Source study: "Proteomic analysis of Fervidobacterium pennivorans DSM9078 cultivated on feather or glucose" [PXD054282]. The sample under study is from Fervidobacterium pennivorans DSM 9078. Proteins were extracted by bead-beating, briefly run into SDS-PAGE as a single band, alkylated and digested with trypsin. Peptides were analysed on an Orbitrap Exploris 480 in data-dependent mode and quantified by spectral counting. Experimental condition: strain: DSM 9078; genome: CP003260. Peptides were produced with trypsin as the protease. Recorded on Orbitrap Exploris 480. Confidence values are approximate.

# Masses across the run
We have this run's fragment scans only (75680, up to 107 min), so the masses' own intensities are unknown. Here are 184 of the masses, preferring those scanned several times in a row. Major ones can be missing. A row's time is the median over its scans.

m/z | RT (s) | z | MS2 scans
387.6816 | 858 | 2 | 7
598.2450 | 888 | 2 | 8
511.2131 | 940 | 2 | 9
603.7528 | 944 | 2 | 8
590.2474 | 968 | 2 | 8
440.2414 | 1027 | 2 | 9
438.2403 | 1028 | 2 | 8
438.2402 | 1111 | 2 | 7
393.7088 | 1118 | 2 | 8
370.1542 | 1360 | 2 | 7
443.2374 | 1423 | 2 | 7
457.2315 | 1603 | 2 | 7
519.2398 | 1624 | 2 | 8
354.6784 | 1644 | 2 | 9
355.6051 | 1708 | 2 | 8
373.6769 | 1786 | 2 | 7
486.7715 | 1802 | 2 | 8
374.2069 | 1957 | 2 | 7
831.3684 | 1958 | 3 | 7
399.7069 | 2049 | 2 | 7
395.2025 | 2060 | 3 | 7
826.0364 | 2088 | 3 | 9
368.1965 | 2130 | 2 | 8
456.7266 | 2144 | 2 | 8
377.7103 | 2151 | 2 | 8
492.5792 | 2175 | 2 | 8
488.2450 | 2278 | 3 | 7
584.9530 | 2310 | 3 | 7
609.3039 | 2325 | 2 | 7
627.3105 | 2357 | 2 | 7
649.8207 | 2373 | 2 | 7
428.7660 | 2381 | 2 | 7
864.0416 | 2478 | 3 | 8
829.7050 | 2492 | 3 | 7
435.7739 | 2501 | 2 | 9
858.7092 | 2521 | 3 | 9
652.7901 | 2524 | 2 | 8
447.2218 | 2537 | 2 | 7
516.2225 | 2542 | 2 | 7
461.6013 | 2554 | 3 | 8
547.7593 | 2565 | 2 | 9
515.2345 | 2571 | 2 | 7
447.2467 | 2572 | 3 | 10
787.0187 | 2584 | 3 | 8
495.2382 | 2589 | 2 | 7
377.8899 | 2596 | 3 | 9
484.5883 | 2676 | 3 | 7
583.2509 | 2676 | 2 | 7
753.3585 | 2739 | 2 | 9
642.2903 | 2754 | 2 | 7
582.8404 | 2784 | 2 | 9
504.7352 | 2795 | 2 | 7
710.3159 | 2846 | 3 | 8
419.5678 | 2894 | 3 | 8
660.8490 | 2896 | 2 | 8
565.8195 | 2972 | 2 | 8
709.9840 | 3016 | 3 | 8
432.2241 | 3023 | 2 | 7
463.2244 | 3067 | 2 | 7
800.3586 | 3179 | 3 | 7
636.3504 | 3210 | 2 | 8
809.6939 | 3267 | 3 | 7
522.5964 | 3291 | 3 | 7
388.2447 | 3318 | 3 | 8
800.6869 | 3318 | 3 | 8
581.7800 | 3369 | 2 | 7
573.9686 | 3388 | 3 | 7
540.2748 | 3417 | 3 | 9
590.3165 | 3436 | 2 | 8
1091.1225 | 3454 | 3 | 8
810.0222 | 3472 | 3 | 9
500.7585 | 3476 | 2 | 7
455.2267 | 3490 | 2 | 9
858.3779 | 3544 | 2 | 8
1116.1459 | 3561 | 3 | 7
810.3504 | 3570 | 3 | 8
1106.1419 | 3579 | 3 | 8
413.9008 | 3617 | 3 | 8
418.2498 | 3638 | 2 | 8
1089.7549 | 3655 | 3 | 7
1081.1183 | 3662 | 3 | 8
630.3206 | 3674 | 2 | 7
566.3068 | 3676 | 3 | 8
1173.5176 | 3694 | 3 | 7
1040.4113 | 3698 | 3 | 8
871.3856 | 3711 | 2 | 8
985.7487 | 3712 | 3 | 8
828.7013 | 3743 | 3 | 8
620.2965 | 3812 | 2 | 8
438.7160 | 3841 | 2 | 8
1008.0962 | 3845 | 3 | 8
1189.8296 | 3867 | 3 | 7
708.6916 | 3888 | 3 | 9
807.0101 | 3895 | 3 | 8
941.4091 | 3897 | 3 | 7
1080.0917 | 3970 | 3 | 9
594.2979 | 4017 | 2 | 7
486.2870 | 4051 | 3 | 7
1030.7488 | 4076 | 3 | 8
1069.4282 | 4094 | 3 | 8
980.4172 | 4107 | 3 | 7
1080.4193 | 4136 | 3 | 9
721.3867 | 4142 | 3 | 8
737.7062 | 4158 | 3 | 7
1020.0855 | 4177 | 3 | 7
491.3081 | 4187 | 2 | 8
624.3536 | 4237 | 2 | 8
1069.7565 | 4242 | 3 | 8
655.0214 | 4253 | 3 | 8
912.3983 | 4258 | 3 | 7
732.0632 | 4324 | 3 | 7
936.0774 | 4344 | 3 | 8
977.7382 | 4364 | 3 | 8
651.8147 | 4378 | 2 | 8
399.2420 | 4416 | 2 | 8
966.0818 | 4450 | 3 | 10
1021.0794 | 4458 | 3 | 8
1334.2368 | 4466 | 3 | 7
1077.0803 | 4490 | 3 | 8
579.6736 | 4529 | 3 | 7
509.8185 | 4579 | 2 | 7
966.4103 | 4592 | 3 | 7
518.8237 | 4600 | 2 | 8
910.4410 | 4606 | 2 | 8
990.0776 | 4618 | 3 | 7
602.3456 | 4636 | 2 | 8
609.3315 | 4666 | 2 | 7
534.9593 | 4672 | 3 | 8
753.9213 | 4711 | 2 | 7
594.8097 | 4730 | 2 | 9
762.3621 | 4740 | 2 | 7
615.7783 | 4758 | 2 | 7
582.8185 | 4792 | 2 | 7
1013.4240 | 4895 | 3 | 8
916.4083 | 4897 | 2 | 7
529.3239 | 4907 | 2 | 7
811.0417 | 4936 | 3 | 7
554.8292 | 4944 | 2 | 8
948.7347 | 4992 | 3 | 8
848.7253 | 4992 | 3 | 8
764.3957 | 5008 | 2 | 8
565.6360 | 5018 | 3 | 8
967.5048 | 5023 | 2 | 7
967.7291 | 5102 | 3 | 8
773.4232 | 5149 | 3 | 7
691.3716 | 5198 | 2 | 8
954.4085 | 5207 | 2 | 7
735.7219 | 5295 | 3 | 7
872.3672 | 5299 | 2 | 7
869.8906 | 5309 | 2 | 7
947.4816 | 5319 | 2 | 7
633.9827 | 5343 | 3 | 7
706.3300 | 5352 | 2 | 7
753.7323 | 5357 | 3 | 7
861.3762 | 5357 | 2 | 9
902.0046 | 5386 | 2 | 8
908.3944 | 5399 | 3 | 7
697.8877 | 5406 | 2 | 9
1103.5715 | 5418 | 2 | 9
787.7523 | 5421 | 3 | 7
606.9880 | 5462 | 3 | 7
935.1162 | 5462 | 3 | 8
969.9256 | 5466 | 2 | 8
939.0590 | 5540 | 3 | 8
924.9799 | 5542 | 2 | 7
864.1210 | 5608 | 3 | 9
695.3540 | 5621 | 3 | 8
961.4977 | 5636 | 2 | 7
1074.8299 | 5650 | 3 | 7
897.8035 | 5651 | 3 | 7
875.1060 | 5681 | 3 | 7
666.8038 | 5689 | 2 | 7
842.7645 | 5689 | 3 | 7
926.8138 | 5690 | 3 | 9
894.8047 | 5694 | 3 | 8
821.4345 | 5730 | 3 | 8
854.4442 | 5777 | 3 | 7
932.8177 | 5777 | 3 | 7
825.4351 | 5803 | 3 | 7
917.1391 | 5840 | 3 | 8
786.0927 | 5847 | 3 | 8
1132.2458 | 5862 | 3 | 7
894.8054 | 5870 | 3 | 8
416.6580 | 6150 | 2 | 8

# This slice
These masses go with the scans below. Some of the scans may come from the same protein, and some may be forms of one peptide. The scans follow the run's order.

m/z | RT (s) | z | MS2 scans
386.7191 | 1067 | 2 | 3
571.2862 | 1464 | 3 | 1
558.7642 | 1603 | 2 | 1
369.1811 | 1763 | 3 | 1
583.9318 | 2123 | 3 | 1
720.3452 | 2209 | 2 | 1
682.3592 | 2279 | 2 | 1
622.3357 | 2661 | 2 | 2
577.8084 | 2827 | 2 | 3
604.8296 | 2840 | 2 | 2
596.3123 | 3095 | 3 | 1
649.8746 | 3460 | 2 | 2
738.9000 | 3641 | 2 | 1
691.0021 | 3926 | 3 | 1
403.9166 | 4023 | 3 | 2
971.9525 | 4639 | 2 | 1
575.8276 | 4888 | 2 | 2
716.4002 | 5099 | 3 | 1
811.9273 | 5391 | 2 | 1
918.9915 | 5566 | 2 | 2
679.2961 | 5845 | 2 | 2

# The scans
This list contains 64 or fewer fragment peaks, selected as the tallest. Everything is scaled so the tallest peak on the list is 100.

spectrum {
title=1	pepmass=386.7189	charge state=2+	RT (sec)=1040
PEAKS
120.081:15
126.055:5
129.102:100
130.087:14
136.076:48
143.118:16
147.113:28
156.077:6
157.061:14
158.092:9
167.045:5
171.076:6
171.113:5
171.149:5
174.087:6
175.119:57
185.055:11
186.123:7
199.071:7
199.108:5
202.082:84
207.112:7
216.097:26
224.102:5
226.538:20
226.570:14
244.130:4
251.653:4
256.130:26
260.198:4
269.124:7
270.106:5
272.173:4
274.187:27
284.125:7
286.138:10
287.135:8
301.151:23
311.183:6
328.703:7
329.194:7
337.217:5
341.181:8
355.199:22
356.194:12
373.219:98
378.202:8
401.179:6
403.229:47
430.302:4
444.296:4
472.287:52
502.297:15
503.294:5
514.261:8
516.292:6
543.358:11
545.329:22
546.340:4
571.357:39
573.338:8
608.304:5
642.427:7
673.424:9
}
ID: SNVVPTR - 0.90
What each peak is: 175.119: y1; 373.219: y3; 472.287: y4; 571.357: y5; 202.082: b2; 301.151: b3; 158.092: y1-NH3; 356.194: y3-NH3; 185.055: b2-NH3; 284.125: b3-NH3; 174.087: a2; 378.202: precursor-NH3^2

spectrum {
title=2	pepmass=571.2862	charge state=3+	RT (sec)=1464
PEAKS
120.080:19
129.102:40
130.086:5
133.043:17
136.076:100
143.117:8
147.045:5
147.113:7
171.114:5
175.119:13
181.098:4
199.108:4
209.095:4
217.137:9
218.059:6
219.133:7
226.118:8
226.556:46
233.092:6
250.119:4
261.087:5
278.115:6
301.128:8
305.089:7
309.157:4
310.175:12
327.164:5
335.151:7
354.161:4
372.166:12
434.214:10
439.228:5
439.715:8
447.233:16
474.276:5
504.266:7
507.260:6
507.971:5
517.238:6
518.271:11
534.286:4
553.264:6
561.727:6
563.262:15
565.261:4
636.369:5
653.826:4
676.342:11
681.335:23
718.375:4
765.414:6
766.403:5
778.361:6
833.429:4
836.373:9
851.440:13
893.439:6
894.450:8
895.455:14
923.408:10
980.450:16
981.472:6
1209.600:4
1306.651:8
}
ID: YNKPTQEGLYAHYK - 0.99
What each peak is: 147.113: y1; 310.175: y2; 447.233: y3; 518.271: y4; 681.335: y5; 851.440: y7; 1209.600: y10; 1306.651: y11; 653.826: y11^2; 278.115: b2; 129.102: y1-H2O; 130.086: y1-NH3; 261.087: b2-NH3; 507.260: b9-H2O^2; 250.119: a2; 309.157: internal-PTQ-H2O; 327.164: internal-PTQ; 372.166: internal-YAH; 136.076: immonium Y

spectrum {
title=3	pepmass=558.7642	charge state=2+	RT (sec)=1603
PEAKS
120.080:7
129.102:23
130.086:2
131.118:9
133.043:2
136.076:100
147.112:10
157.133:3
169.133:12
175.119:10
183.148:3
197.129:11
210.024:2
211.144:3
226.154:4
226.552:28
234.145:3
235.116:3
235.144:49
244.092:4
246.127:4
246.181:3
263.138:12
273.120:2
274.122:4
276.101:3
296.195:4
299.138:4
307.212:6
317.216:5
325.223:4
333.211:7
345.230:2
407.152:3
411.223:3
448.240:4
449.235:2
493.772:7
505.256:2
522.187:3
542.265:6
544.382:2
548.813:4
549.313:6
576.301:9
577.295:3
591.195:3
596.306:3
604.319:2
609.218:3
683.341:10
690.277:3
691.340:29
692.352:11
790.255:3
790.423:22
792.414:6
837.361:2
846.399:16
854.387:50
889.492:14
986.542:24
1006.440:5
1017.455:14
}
ID: VYYDQDSVK - 0.99
What each peak is: 147.112: y1; 246.181: y2; 333.211: y3; 448.240: y4; 576.301: y5; 854.387: y7; 1017.455: y8; 263.138: b2; 129.102: y1-H2O; 130.086: y1-NH3; 837.361: y7-NH3; 235.144: a2; 244.092: internal-DQ; 407.152: internal-YDQ; 136.076: immonium Y

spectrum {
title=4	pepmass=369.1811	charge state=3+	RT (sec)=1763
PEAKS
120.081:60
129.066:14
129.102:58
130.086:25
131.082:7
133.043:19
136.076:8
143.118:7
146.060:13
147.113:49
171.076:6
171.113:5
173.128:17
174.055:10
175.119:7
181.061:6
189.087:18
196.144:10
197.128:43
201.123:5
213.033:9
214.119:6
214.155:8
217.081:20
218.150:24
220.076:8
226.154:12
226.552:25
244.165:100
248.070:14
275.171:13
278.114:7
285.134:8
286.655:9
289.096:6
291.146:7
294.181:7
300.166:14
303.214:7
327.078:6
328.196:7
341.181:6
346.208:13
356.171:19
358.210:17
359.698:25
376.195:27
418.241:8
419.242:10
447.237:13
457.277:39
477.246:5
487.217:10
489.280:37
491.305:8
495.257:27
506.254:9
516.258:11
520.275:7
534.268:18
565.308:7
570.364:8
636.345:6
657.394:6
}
ID: AFHMIC[Carbamidomethyl]AGAK - 0.99
What each peak is: 147.113: y1; 218.150: y2; 275.171: y3; 346.208: y4; 356.171: b3; 487.217: b4; 129.102: y1-H2O; 130.086: y1-NH3; 201.123: y2-NH3; 328.196: y4-H2O; 289.096: internal-C[Carbamidomethyl]AG; 120.081: immonium F; 133.043: immonium C(cam)

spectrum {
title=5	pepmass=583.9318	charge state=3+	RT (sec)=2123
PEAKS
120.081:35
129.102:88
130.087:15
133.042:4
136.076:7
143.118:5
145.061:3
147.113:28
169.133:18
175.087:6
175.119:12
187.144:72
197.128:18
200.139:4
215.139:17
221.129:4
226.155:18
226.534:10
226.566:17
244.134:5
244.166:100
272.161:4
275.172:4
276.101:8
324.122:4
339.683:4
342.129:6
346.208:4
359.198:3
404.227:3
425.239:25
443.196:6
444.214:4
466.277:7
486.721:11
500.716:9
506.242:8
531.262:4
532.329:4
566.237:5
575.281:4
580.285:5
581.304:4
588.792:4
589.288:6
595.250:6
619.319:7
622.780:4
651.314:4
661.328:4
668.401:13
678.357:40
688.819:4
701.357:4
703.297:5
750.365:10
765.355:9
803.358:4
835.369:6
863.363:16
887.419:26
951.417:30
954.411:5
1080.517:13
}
Against scan 4, the neutral mass is about 644.25 Da heavier. Shared peaks include that scan's y1, y3 and y4.
ID: SGNDDRAFHMIC[Carbamidomethyl]AGAK - 0.99
What each peak is: 147.113: y1; 275.172: y3; 346.208: y4; 506.242: y5; 619.319: y6; 750.365: y7; 887.419: y8; 444.214: y8^2; 803.358: y14^2; 145.061: b2; 863.363: b8; 500.716: b9^2; 566.237: b10^2; 622.780: b11^2; 129.102: y1-H2O; 130.087: y1-NH3; 200.139: y2-H2O; 835.369: a8; 120.081: immonium F; 133.042: immonium C(cam)

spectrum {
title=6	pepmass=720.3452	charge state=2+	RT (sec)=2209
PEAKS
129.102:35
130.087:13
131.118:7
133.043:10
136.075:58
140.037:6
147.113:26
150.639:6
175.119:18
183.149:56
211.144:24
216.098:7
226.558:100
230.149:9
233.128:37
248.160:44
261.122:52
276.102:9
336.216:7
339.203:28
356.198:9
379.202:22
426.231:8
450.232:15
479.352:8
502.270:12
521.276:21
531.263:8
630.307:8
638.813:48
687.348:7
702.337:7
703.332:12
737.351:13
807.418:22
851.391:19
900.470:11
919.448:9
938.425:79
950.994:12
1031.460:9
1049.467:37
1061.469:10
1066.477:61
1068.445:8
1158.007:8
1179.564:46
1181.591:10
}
ID: YPLQSNSEAAMTK - 0.99
What each peak is: 147.113: y1; 248.160: y2; 379.202: y3; 450.232: y4; 521.276: y5; 737.351: y7; 851.391: y8; 938.425: y9; 1066.477: y10; 1179.564: y11; 638.813: y12^2; 261.122: b2; 502.270: b4; 703.332: b6; 1061.469: b10; 129.102: y1-H2O; 130.087: y1-NH3; 230.149: y2-H2O; 1049.467: y10-NH3; 630.307: y12-NH3^2; 356.198: b3-H2O; 233.128: a2; 183.149: internal-PL-CO; 211.144: internal-PL; 216.098: internal-QS; 339.203: internal-PLQ; 426.231: internal-PLQS; 136.075: immonium Y

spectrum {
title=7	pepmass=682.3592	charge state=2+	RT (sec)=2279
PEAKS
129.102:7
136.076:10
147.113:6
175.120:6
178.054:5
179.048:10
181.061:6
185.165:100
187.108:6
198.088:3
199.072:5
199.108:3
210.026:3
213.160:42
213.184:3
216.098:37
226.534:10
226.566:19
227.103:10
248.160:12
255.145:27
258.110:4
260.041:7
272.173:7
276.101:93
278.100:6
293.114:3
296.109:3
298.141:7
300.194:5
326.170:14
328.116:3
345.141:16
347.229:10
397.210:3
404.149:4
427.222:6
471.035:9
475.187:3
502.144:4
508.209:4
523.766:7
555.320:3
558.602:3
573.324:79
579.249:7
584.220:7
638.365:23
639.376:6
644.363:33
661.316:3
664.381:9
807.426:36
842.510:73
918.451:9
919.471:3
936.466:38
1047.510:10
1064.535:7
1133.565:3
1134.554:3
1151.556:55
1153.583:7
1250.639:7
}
ID: IVSQEYAPEVTK - 0.99
What each peak is: 147.113: y1; 248.160: y2; 347.229: y3; 573.324: y5; 644.363: y6; 807.426: y7; 936.466: y8; 1064.535: y9; 1151.556: y10; 1250.639: y11; 213.160: b2; 300.194: b3; 129.102: y1-H2O; 555.320: y5-H2O; 918.451: y8-H2O; 1047.510: y9-NH3; 523.766: y9-H2O^2; 185.165: a2; 187.108: internal-VS; 198.088: internal-SQ-H2O; 199.108: internal-PE-CO; 216.098: internal-SQ; 227.103: internal-PE; 258.110: internal-QE; 293.114: internal-EY; 298.141: internal-APE; 326.170: internal-PEV; 345.141: internal-SQE; 397.210: internal-APEV; 427.222: internal-PEVT; 136.076: immonium Y

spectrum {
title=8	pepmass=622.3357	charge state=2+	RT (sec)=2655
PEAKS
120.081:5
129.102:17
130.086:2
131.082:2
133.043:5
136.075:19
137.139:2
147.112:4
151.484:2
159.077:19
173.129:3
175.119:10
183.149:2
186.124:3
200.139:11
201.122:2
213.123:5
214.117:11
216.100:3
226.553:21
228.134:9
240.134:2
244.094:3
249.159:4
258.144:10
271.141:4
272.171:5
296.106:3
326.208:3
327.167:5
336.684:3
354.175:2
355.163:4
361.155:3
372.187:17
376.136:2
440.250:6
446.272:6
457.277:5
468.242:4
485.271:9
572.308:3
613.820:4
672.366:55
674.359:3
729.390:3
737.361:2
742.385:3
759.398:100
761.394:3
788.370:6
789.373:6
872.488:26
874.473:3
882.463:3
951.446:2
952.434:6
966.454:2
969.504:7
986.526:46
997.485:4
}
ID: TGVNISPETVAR - 0.99
What each peak is: 175.119: y1; 446.272: y4; 672.366: y6; 336.684: y6^2; 759.398: y7; 872.488: y8; 986.526: y9; 159.077: b2; 258.144: b3; 372.187: b4; 485.271: b5; 572.308: b6; 969.504: y9-NH3; 240.134: b3-H2O; 354.175: b4-H2O; 355.163: b4-NH3; 468.242: b5-NH3; 131.082: a2; 457.277: a5; 613.820: precursor-NH3^2; 173.129: internal-IS-CO; 186.124: internal-VN-CO; 200.139: internal-NI-CO; 201.122: internal-IS; 214.117: internal-VN; 228.134: internal-NI; 271.141: internal-GVN

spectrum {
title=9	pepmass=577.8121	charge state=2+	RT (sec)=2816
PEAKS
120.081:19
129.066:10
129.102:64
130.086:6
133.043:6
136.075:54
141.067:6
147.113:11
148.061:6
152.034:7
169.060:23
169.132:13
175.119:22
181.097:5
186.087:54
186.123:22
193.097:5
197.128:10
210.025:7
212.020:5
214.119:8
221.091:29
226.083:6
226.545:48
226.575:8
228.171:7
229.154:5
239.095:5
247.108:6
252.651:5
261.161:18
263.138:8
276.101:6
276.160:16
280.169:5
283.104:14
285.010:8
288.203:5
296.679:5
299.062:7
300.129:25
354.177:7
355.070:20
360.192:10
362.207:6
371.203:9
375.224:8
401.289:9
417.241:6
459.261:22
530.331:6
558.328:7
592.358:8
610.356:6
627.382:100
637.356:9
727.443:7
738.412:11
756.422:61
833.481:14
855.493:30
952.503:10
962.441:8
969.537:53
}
ID: GQNVEPELLR - 0.99
What each peak is: 175.119: y1; 288.203: y2; 401.289: y3; 530.331: y4; 627.382: y5; 756.422: y6; 855.493: y7; 969.537: y8; 186.087: b2; 300.129: b3; 610.356: y5-NH3; 738.412: y6-H2O; 952.503: y8-NH3; 169.060: b2-NH3; 283.104: b3-NH3; 186.123: internal-NV-CO; 214.119: internal-NV

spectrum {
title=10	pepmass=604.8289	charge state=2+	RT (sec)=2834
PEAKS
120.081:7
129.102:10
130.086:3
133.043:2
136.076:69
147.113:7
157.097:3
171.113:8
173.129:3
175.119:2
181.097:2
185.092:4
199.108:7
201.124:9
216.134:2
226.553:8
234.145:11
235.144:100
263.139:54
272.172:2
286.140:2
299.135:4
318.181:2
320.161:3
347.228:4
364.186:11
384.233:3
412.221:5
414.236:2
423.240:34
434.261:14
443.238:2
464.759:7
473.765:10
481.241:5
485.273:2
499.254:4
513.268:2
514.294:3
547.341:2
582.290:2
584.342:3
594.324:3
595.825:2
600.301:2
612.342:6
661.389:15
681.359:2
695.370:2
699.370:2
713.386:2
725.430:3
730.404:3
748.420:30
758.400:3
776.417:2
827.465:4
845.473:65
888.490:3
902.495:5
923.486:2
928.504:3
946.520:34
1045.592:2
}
ID: YVTPSGGISLSK - 0.99
What each peak is: 147.113: y1; 234.145: y2; 347.228: y3; 434.261: y4; 547.341: y5; 661.389: y7; 748.420: y8; 845.473: y9; 423.240: y9^2; 946.520: y10; 473.765: y10^2; 1045.592: y11; 263.139: b2; 364.186: b3; 129.102: y1-H2O; 130.086: y1-NH3; 216.134: y2-H2O; 730.404: y8-H2O; 827.465: y9-H2O; 414.236: y9-H2O^2; 928.504: y10-H2O; 464.759: y10-H2O^2; 514.294: y11-H2O^2; 235.144: a2; 595.825: precursor-H2O^2; 157.097: internal-PS-CO; 171.113: internal-GI; 173.129: internal-VT-CO; 181.097: internal-TP-H2O; 185.092: internal-PS; 199.108: internal-TP; 201.124: internal-VT; 286.140: internal-TPS; 299.135: internal-PSGG; 412.221: internal-PSGGI; 499.254: internal-PSGGIS; 136.076: immonium Y

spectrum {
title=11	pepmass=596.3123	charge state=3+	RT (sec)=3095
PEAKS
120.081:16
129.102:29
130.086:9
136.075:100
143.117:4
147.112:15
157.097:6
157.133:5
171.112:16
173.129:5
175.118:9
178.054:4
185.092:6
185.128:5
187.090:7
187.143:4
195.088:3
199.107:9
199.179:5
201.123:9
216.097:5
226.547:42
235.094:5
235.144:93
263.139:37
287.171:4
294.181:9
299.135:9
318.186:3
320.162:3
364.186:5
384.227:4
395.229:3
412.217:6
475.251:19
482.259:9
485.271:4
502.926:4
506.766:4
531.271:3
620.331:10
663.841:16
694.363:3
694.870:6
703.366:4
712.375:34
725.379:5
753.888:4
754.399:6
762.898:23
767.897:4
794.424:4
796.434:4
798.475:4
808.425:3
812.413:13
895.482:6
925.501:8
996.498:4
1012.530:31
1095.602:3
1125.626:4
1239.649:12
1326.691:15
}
Against scan 10, this peptide measures about 578.27 Da heavier. Shared peaks include that scan's b2, b3 and y1. Moved by the same mass: that scan's y2 to 812.413 (y7 here), y3 to 925.501 (y8 here), y4 to 1012.530 (y9 here), y5 to 1125.626 (y10 here), y7 to 1239.649 (y12 here).
ID: YVTPSGGISLSKDSTFK - 0.99
What each peak is: 147.112: y1; 294.181: y2; 395.229: y3; 482.259: y4; 725.379: y6; 812.413: y7; 925.501: y8; 1012.530: y9; 506.766: y9^2; 1125.626: y10; 1239.649: y12; 620.331: y12^2; 1326.691: y13; 663.841: y13^2; 712.375: y14^2; 475.251: y14^3; 762.898: y15^2; 263.139: b2; 364.186: b3; 129.102: y1-H2O; 130.086: y1-NH3; 703.366: y14-H2O^2; 753.888: y15-H2O^2; 235.144: a2; 143.117: internal-GI-CO; 157.097: internal-PS-CO; 171.112: internal-GI; 173.129: internal-VT-CO; 185.092: internal-PS; 199.107: internal-TP; 201.123: internal-VT; 299.135: internal-PSGG; 412.217: internal-PSGGI; 120.081: immonium F; 136.075: immonium Y

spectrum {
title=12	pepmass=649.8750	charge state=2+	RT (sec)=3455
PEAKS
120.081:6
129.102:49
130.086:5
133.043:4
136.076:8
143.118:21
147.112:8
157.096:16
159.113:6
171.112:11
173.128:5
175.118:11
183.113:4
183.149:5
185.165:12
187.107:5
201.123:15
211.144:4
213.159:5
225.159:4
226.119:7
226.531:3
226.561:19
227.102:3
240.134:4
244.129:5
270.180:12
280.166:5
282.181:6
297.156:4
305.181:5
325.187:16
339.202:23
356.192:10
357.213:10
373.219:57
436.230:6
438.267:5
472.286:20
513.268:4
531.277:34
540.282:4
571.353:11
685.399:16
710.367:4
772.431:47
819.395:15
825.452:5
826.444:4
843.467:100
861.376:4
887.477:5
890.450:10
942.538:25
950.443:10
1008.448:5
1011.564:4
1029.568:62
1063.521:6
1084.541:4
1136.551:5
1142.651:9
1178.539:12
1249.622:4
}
Compared with scan 1, the neutral mass is about 526.31 Da heavier. The peaks in common include scan 1's y1, y3, y4 and y5.
ID: GVISVASNVVPTR - 0.99
What each peak is: 175.118: y1; 373.219: y3; 472.286: y4; 571.353: y5; 685.399: y6; 772.431: y7; 843.467: y8; 942.538: y9; 1029.568: y10; 1142.651: y11; 157.096: b2; 270.180: b3; 357.213: b4; 356.192: y3-NH3; 825.452: y8-H2O; 826.444: y8-NH3; 1011.564: y10-H2O; 339.202: b4-H2O; 438.267: b5-H2O; 129.102: a2; 159.113: internal-SV-CO; 173.128: internal-IS-CO; 183.113: internal-IS-H2O; 185.165: internal-VI-CO; 187.107: internal-SV; 201.123: internal-IS; 213.159: internal-VI
Apparently also in the isolation window: AVTFREDMLDKIPEGTK, 3+, precursor 650.67. Ions: 147.112: y1; 171.112: b2; 305.181: y3; 531.277: y5; 819.395: b7; 887.477: y8; 950.443: b8; 1063.521: b9

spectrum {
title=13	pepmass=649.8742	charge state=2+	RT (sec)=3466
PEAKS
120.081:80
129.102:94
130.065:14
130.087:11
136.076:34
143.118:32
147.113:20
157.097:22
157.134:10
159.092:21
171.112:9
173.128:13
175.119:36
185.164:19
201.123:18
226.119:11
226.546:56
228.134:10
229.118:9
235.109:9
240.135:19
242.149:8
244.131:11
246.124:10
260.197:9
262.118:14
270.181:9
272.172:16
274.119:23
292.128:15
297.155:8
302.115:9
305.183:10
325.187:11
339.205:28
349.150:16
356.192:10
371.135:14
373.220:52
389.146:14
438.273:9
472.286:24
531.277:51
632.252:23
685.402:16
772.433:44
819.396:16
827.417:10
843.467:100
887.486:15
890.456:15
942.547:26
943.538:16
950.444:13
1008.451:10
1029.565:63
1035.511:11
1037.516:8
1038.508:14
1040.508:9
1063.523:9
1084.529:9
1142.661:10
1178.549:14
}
Same precursor as scan 12 and at about the same time. Recurring here: that scan's y3, y4, y6, y7, y8, y9, y10 and y11.
ID: GVISVASNVVPTR - 0.99
What each peak is: 175.119: y1; 373.220: y3; 472.286: y4; 685.402: y6; 772.433: y7; 843.467: y8; 942.547: y9; 1029.565: y10; 1142.661: y11; 157.097: b2; 270.181: b3; 356.192: y3-NH3; 339.205: b4-H2O; 438.273: b5-H2O; 129.102: a2
Apparently also in the isolation window: AVTFREDMLDKIPEGTK, 3+, precursor 650.67. Ions: 147.113: y1; 171.112: b2; 305.183: y3; 531.277: y5; 819.396: b7; 887.486: y8; 950.444: b8; 1063.523: b9; 1178.549: b10

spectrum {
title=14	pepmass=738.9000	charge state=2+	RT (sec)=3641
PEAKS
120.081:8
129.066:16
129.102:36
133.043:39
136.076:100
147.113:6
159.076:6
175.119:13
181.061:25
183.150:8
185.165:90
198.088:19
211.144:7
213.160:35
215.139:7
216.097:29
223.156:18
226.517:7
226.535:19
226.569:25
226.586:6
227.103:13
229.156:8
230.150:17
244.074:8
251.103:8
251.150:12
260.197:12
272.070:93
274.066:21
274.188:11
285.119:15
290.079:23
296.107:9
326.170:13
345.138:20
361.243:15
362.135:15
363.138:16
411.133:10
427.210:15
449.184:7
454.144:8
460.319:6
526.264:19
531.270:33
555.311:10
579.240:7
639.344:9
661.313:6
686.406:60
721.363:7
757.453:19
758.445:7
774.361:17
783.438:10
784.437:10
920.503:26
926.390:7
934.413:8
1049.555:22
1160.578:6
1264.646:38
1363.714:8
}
Against scan 7, the neutral mass is about 113.08 Da heavier. Recurring here: scan 7's b2. Shifted by that mass: that scan's y1 to 260.197 (y2 here), y2 to 361.243 (y3 here), y3 to 460.319 (y4 here), y5 to 686.406 (y6 here), y6 to 757.453 (y7 here).
ID: IVSQEYAPEVTKL - 0.99
What each peak is: 260.197: y2; 361.243: y3; 460.319: y4; 686.406: y6; 757.453: y7; 920.503: y8; 1049.555: y9; 1264.646: y11; 1363.714: y12; 213.160: b2; 1160.578: y10-NH3; 774.361: b7-NH3; 185.165: a2; 326.170: internal-PEV; 136.076: immonium Y

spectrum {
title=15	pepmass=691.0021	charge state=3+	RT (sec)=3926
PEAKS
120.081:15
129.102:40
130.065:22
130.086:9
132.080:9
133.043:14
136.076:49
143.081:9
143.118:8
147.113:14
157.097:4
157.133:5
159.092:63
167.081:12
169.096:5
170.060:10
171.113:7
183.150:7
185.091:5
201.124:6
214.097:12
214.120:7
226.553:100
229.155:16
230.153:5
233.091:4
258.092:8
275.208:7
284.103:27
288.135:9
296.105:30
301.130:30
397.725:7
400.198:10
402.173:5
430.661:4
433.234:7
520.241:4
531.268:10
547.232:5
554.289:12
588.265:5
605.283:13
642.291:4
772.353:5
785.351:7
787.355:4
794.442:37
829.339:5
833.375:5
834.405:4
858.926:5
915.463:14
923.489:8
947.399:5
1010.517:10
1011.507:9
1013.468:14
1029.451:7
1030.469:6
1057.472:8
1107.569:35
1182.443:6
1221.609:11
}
ID: WNVYTWNPSEPTGYTKK - 0.99
What each peak is: 147.113: y1; 275.208: y2; 794.442: y7; 397.725: y7^2; 923.489: y8; 1010.517: y9; 1107.569: y10; 554.289: y10^2; 1221.609: y11; 301.130: b2; 400.198: b3; 129.102: y1-H2O; 130.086: y1-NH3; 284.103: b2-NH3; 947.399: b7-NH3; 520.241: internal-PTGYT; 136.076: immonium Y; 159.092: immonium W

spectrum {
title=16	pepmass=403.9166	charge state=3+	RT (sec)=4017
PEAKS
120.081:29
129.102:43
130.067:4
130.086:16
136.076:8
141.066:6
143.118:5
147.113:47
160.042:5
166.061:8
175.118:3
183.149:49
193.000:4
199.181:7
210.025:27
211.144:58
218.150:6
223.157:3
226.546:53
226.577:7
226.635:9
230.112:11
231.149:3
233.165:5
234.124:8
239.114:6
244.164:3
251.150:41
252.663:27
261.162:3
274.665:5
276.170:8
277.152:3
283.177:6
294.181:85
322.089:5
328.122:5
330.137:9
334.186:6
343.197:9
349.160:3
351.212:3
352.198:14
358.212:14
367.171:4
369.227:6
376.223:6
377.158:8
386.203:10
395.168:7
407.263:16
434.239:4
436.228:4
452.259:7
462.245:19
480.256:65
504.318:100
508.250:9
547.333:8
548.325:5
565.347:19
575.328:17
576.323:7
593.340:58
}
ID: IHTQLIPLFK - 0.99
What each peak is: 147.113: y1; 294.181: y2; 407.263: y3; 504.318: y4; 252.663: y4^2; 251.150: b2; 352.198: b3; 480.256: b4; 593.340: b5; 129.102: y1-H2O; 130.086: y1-NH3; 276.170: y2-H2O; 277.152: y2-NH3; 334.186: b3-H2O; 462.245: b4-H2O; 575.328: b5-H2O; 223.157: a2; 452.259: a4; 565.347: a5; 183.149: internal-IP-CO; 211.144: internal-IP; 230.112: internal-TQ; 233.165: internal-LF-CO; 239.114: internal-HT; 261.162: internal-LF; 343.197: internal-TQL; 349.160: internal-HTQ-H2O; 358.212: internal-PLF; 367.171: internal-HTQ; 120.081: immonium F

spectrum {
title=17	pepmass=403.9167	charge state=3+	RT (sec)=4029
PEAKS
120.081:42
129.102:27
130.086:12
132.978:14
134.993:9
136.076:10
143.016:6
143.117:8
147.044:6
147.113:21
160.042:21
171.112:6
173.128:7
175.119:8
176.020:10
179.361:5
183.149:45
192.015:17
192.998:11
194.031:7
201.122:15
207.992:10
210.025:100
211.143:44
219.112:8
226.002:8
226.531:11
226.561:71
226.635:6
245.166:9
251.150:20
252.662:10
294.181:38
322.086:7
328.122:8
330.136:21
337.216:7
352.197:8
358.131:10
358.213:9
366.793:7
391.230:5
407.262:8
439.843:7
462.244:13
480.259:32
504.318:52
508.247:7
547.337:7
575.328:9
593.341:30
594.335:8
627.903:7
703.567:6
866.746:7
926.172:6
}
The same precursor as scan 16 and at about the same time. Shared peaks include that scan's b3, b4, b5, y1, y2, y3, y4 and y4^2.
ID: IHTQLIPLFK - 0.99
What each peak is: 147.113: y1; 294.181: y2; 407.262: y3; 504.318: y4; 252.662: y4^2; 251.150: b2; 352.197: b3; 480.259: b4; 593.341: b5; 129.102: y1-H2O; 130.086: y1-NH3; 462.244: b4-H2O; 575.328: b5-H2O; 358.213: internal-PLF; 120.081: immonium F

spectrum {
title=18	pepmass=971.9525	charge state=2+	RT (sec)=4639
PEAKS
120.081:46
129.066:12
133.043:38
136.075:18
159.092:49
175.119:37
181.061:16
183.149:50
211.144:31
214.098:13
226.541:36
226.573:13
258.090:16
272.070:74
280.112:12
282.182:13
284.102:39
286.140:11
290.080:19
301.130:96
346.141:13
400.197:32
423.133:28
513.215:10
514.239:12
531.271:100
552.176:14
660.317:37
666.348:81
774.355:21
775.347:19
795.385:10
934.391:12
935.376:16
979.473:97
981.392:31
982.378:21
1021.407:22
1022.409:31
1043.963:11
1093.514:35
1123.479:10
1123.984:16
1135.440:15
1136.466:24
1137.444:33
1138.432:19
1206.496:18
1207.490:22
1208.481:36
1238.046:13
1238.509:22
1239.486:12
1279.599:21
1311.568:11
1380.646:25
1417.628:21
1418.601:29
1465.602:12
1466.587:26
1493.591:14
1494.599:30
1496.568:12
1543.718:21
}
Relative to scan 15, this peptide measures about 128.09 Da lighter. The peaks in common include that scan's b2 and b3. Moved by the same mass: scan 15's y7 to 666.348 (y6 here), y8 to 795.385 (y7 here), y10 to 979.473 (y9 here), y11 to 1093.514 (y10 here).
ID: WNVYTWNPSEPTGYTK - 0.99
What each peak is: 666.348: y6; 795.385: y7; 979.473: y9; 1093.514: y10; 1279.599: y11; 1380.646: y12; 1543.718: y13; 301.130: b2; 400.197: b3; 284.102: b2-NH3; 136.075: immonium Y; 159.092: immonium W

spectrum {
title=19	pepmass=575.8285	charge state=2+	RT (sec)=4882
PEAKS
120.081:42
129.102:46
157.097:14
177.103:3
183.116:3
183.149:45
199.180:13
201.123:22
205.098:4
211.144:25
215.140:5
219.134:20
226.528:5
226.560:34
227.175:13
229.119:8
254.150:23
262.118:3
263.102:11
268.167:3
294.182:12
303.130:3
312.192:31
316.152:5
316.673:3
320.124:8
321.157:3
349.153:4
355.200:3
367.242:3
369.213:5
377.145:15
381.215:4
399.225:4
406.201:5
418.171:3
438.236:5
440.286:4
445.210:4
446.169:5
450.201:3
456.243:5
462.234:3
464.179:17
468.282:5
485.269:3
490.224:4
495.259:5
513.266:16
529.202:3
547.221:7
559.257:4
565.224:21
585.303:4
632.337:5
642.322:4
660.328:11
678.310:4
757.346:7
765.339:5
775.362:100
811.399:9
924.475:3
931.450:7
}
ID: LLLPEFAYGK - 0.50
What each peak is: 438.236: y4; 585.303: y5; 811.399: y7; 406.201: y7^2; 924.475: y8; 227.175: b2; 129.102: y1-H2O; 199.180: a2; 120.081: immonium F

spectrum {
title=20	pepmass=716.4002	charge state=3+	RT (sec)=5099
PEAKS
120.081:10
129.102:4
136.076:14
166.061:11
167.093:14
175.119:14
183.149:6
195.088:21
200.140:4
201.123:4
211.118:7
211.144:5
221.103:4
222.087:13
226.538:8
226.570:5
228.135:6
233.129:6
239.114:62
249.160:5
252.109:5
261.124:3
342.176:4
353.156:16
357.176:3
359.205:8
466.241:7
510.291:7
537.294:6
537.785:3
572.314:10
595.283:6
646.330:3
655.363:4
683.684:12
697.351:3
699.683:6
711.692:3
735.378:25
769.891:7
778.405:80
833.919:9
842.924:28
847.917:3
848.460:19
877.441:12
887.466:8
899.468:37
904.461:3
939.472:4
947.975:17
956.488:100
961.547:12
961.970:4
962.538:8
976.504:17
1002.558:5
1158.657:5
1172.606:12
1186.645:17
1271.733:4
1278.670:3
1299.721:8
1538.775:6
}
ID: YLSERLDVPIIIYNVPSR - 0.99
What each peak is: 175.119: y1; 359.205: y3; 572.314: y5; 735.378: y6; 848.460: y7; 961.547: y8; 877.441: b7; 976.504: b8; 1186.645: b10; 1299.721: b11; 342.176: y3-NH3; 249.160: a2; 1158.657: a10; 1271.733: a11; 136.076: immonium Y

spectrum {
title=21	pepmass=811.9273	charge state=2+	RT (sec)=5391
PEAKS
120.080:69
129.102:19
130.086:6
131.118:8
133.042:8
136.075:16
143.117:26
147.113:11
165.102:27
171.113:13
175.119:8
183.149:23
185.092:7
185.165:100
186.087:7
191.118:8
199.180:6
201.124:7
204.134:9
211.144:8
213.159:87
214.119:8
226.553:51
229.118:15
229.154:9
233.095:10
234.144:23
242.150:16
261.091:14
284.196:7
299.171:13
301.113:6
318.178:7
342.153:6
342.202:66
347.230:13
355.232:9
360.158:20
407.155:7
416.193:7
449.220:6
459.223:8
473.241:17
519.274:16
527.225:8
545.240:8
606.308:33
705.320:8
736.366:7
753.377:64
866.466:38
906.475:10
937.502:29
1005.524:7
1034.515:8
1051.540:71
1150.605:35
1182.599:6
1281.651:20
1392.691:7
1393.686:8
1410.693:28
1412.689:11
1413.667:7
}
ID: IVEMVNAIFSGDISK - 0.99
What each peak is: 147.113: y1; 234.144: y2; 347.230: y3; 519.274: y5; 606.308: y6; 753.377: y7; 866.466: y8; 937.502: y9; 1051.540: y10; 1150.605: y11; 1281.651: y12; 1410.693: y13; 213.159: b2; 342.202: b3; 473.241: b4; 129.102: y1-H2O; 130.086: y1-NH3; 1034.515: y10-NH3; 1392.691: y13-H2O; 185.165: a2; 186.087: internal-NA; 201.124: internal-IS; 214.119: internal-VN; 229.118: internal-VE; 233.095: internal-EM-CO; 261.091: internal-EM; 299.171: internal-NAI; 360.158: internal-VEM; 407.155: internal-FSGD; 416.193: internal-MVNA; 120.080: immonium F; 1393.686: y13-H2O iso1

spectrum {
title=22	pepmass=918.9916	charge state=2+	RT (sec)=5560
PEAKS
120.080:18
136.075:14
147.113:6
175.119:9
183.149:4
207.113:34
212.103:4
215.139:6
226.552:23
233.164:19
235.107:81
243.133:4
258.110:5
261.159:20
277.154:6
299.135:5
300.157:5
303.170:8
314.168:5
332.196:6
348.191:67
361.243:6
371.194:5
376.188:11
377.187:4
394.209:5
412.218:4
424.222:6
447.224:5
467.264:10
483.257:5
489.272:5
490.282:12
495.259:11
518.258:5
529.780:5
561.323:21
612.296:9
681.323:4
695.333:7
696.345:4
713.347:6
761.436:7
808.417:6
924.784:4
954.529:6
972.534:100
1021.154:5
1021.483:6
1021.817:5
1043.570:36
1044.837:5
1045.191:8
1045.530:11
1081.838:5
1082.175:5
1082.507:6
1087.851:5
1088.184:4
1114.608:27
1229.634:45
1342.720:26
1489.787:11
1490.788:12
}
ID: AYLFLDAAPNSIAETIK - 0.99
What each peak is: 147.113: y1; 361.243: y3; 490.282: y4; 561.323: y5; 761.436: y7; 972.534: y9; 1043.570: y10; 1114.608: y11; 1229.634: y12; 1342.720: y13; 1489.787: y14; 235.107: b2; 348.191: b3; 495.259: b4; 954.529: y9-H2O; 207.113: a2; 467.264: a4; 212.103: internal-PN; 215.139: internal-TI; 233.164: internal-LF-CO; 258.110: internal-DAA; 261.159: internal-LF; 277.154: internal-YL; 299.135: internal-PNS; 300.157: internal-LDA; 314.168: internal-IAE; 371.194: internal-LDAA; 376.188: internal-FLD; 412.218: internal-PNSI; 424.222: internal-YLF; 447.224: internal-FLDA; 483.257: internal-PNSIA; 489.272: internal-LFLD; 612.296: internal-PNSIAE; 120.080: immonium F; 136.075: immonium Y; 1490.788: y14 iso1

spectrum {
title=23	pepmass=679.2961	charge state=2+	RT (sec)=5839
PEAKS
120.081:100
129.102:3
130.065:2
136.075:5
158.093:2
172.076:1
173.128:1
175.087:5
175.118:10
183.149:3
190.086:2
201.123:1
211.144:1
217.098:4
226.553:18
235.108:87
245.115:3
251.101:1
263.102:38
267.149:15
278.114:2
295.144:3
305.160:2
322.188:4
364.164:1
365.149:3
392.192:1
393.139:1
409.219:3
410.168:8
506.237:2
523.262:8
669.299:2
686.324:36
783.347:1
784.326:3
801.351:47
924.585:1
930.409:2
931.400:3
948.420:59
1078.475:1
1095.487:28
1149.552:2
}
ID: DFFFDYNSFR - 0.99
What each peak is: 175.118: y1; 322.188: y2; 409.219: y3; 523.262: y4; 686.324: y5; 801.351: y6; 948.420: y7; 1095.487: y8; 263.102: b2; 410.168: b3; 158.093: y1-NH3; 305.160: y2-NH3; 392.192: y3-NH3; 506.237: y4-NH3; 669.299: y5-NH3; 783.347: y6-H2O; 784.326: y6-NH3; 930.409: y7-H2O; 931.400: y7-NH3; 235.108: a2; 267.149: internal-FF-CO; 278.114: internal-YN; 295.144: internal-FF; 393.139: internal-DYN; 120.081: immonium F; 136.075: immonium Y

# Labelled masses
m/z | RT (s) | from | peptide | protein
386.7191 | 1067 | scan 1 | SNVVPTR | dapA
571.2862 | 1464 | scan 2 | YNKPTQEGLYAHYK | dapA
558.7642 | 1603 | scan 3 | VYYDQDSVK | Uncharacterized protein (H9U9J2)
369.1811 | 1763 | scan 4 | AFHMIC[Carbamidomethyl]AGAK | dapA
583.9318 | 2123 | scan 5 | SGNDDRAFHMIC[Carbamidomethyl]AGAK | dapA
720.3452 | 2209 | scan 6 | YPLQSNSEAAMTK | Uncharacterized protein (H9U9J2)
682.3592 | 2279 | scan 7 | IVSQEYAPEVTK | Uncharacterized protein (H9U9J2)
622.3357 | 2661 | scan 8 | TGVNISPETVAR | dapA
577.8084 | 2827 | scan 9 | GQNVEPELLR | Uncharacterized protein (H9U9J2)
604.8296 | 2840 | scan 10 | YVTPSGGISLSK | Uncharacterized protein (H9U9J2)
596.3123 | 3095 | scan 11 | YVTPSGGISLSKDSTFK | Uncharacterized protein (H9U9J2)
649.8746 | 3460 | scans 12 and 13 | GVISVASNVVPTR | dapA
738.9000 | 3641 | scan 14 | IVSQEYAPEVTKL | Uncharacterized protein (H9U9J2)
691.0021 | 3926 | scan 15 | WNVYTWNPSEPTGYTKK | Uncharacterized protein (H9U9J2)
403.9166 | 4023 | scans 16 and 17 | IHTQLIPLFK | dapA
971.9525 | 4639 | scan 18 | WNVYTWNPSEPTGYTK | Uncharacterized protein (H9U9J2)
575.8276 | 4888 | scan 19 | LLLPEFAYGK (only a guess) | Uncharacterized protein (H9U9J2), if the peptide is right
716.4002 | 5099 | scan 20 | YLSERLDVPIIIYNVPSR | dapA
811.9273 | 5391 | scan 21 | IVEMVNAIFSGDISK | dapA
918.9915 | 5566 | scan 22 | AYLFLDAAPNSIAETIK | Uncharacterized protein (H9U9J2)
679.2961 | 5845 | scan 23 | DFFFDYNSFR | Uncharacterized protein (H9U9J2)

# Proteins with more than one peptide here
- Scans 1, 2, 4, 5, 8, 12, 13, 16, 17, 20 and 21: 9 peptides of 4-hydroxy-tetrahydrodipicolinate synthase (dapA, H9UAA9). These scans cover residues 115-158, 195-238 and 242-251 of its 302 residues.
- Scans 3, 6, 7, 9, 10, 11, 14, 15, 18, 22 and 23: 11 peptides of Uncharacterized protein (Ferpe_0022, H9U9J2). These scans cover residues 509-525, 572-594, 620-645, 679-695, 707-719 and 784-793 of its 892 residues. Scan 19 may belong here too.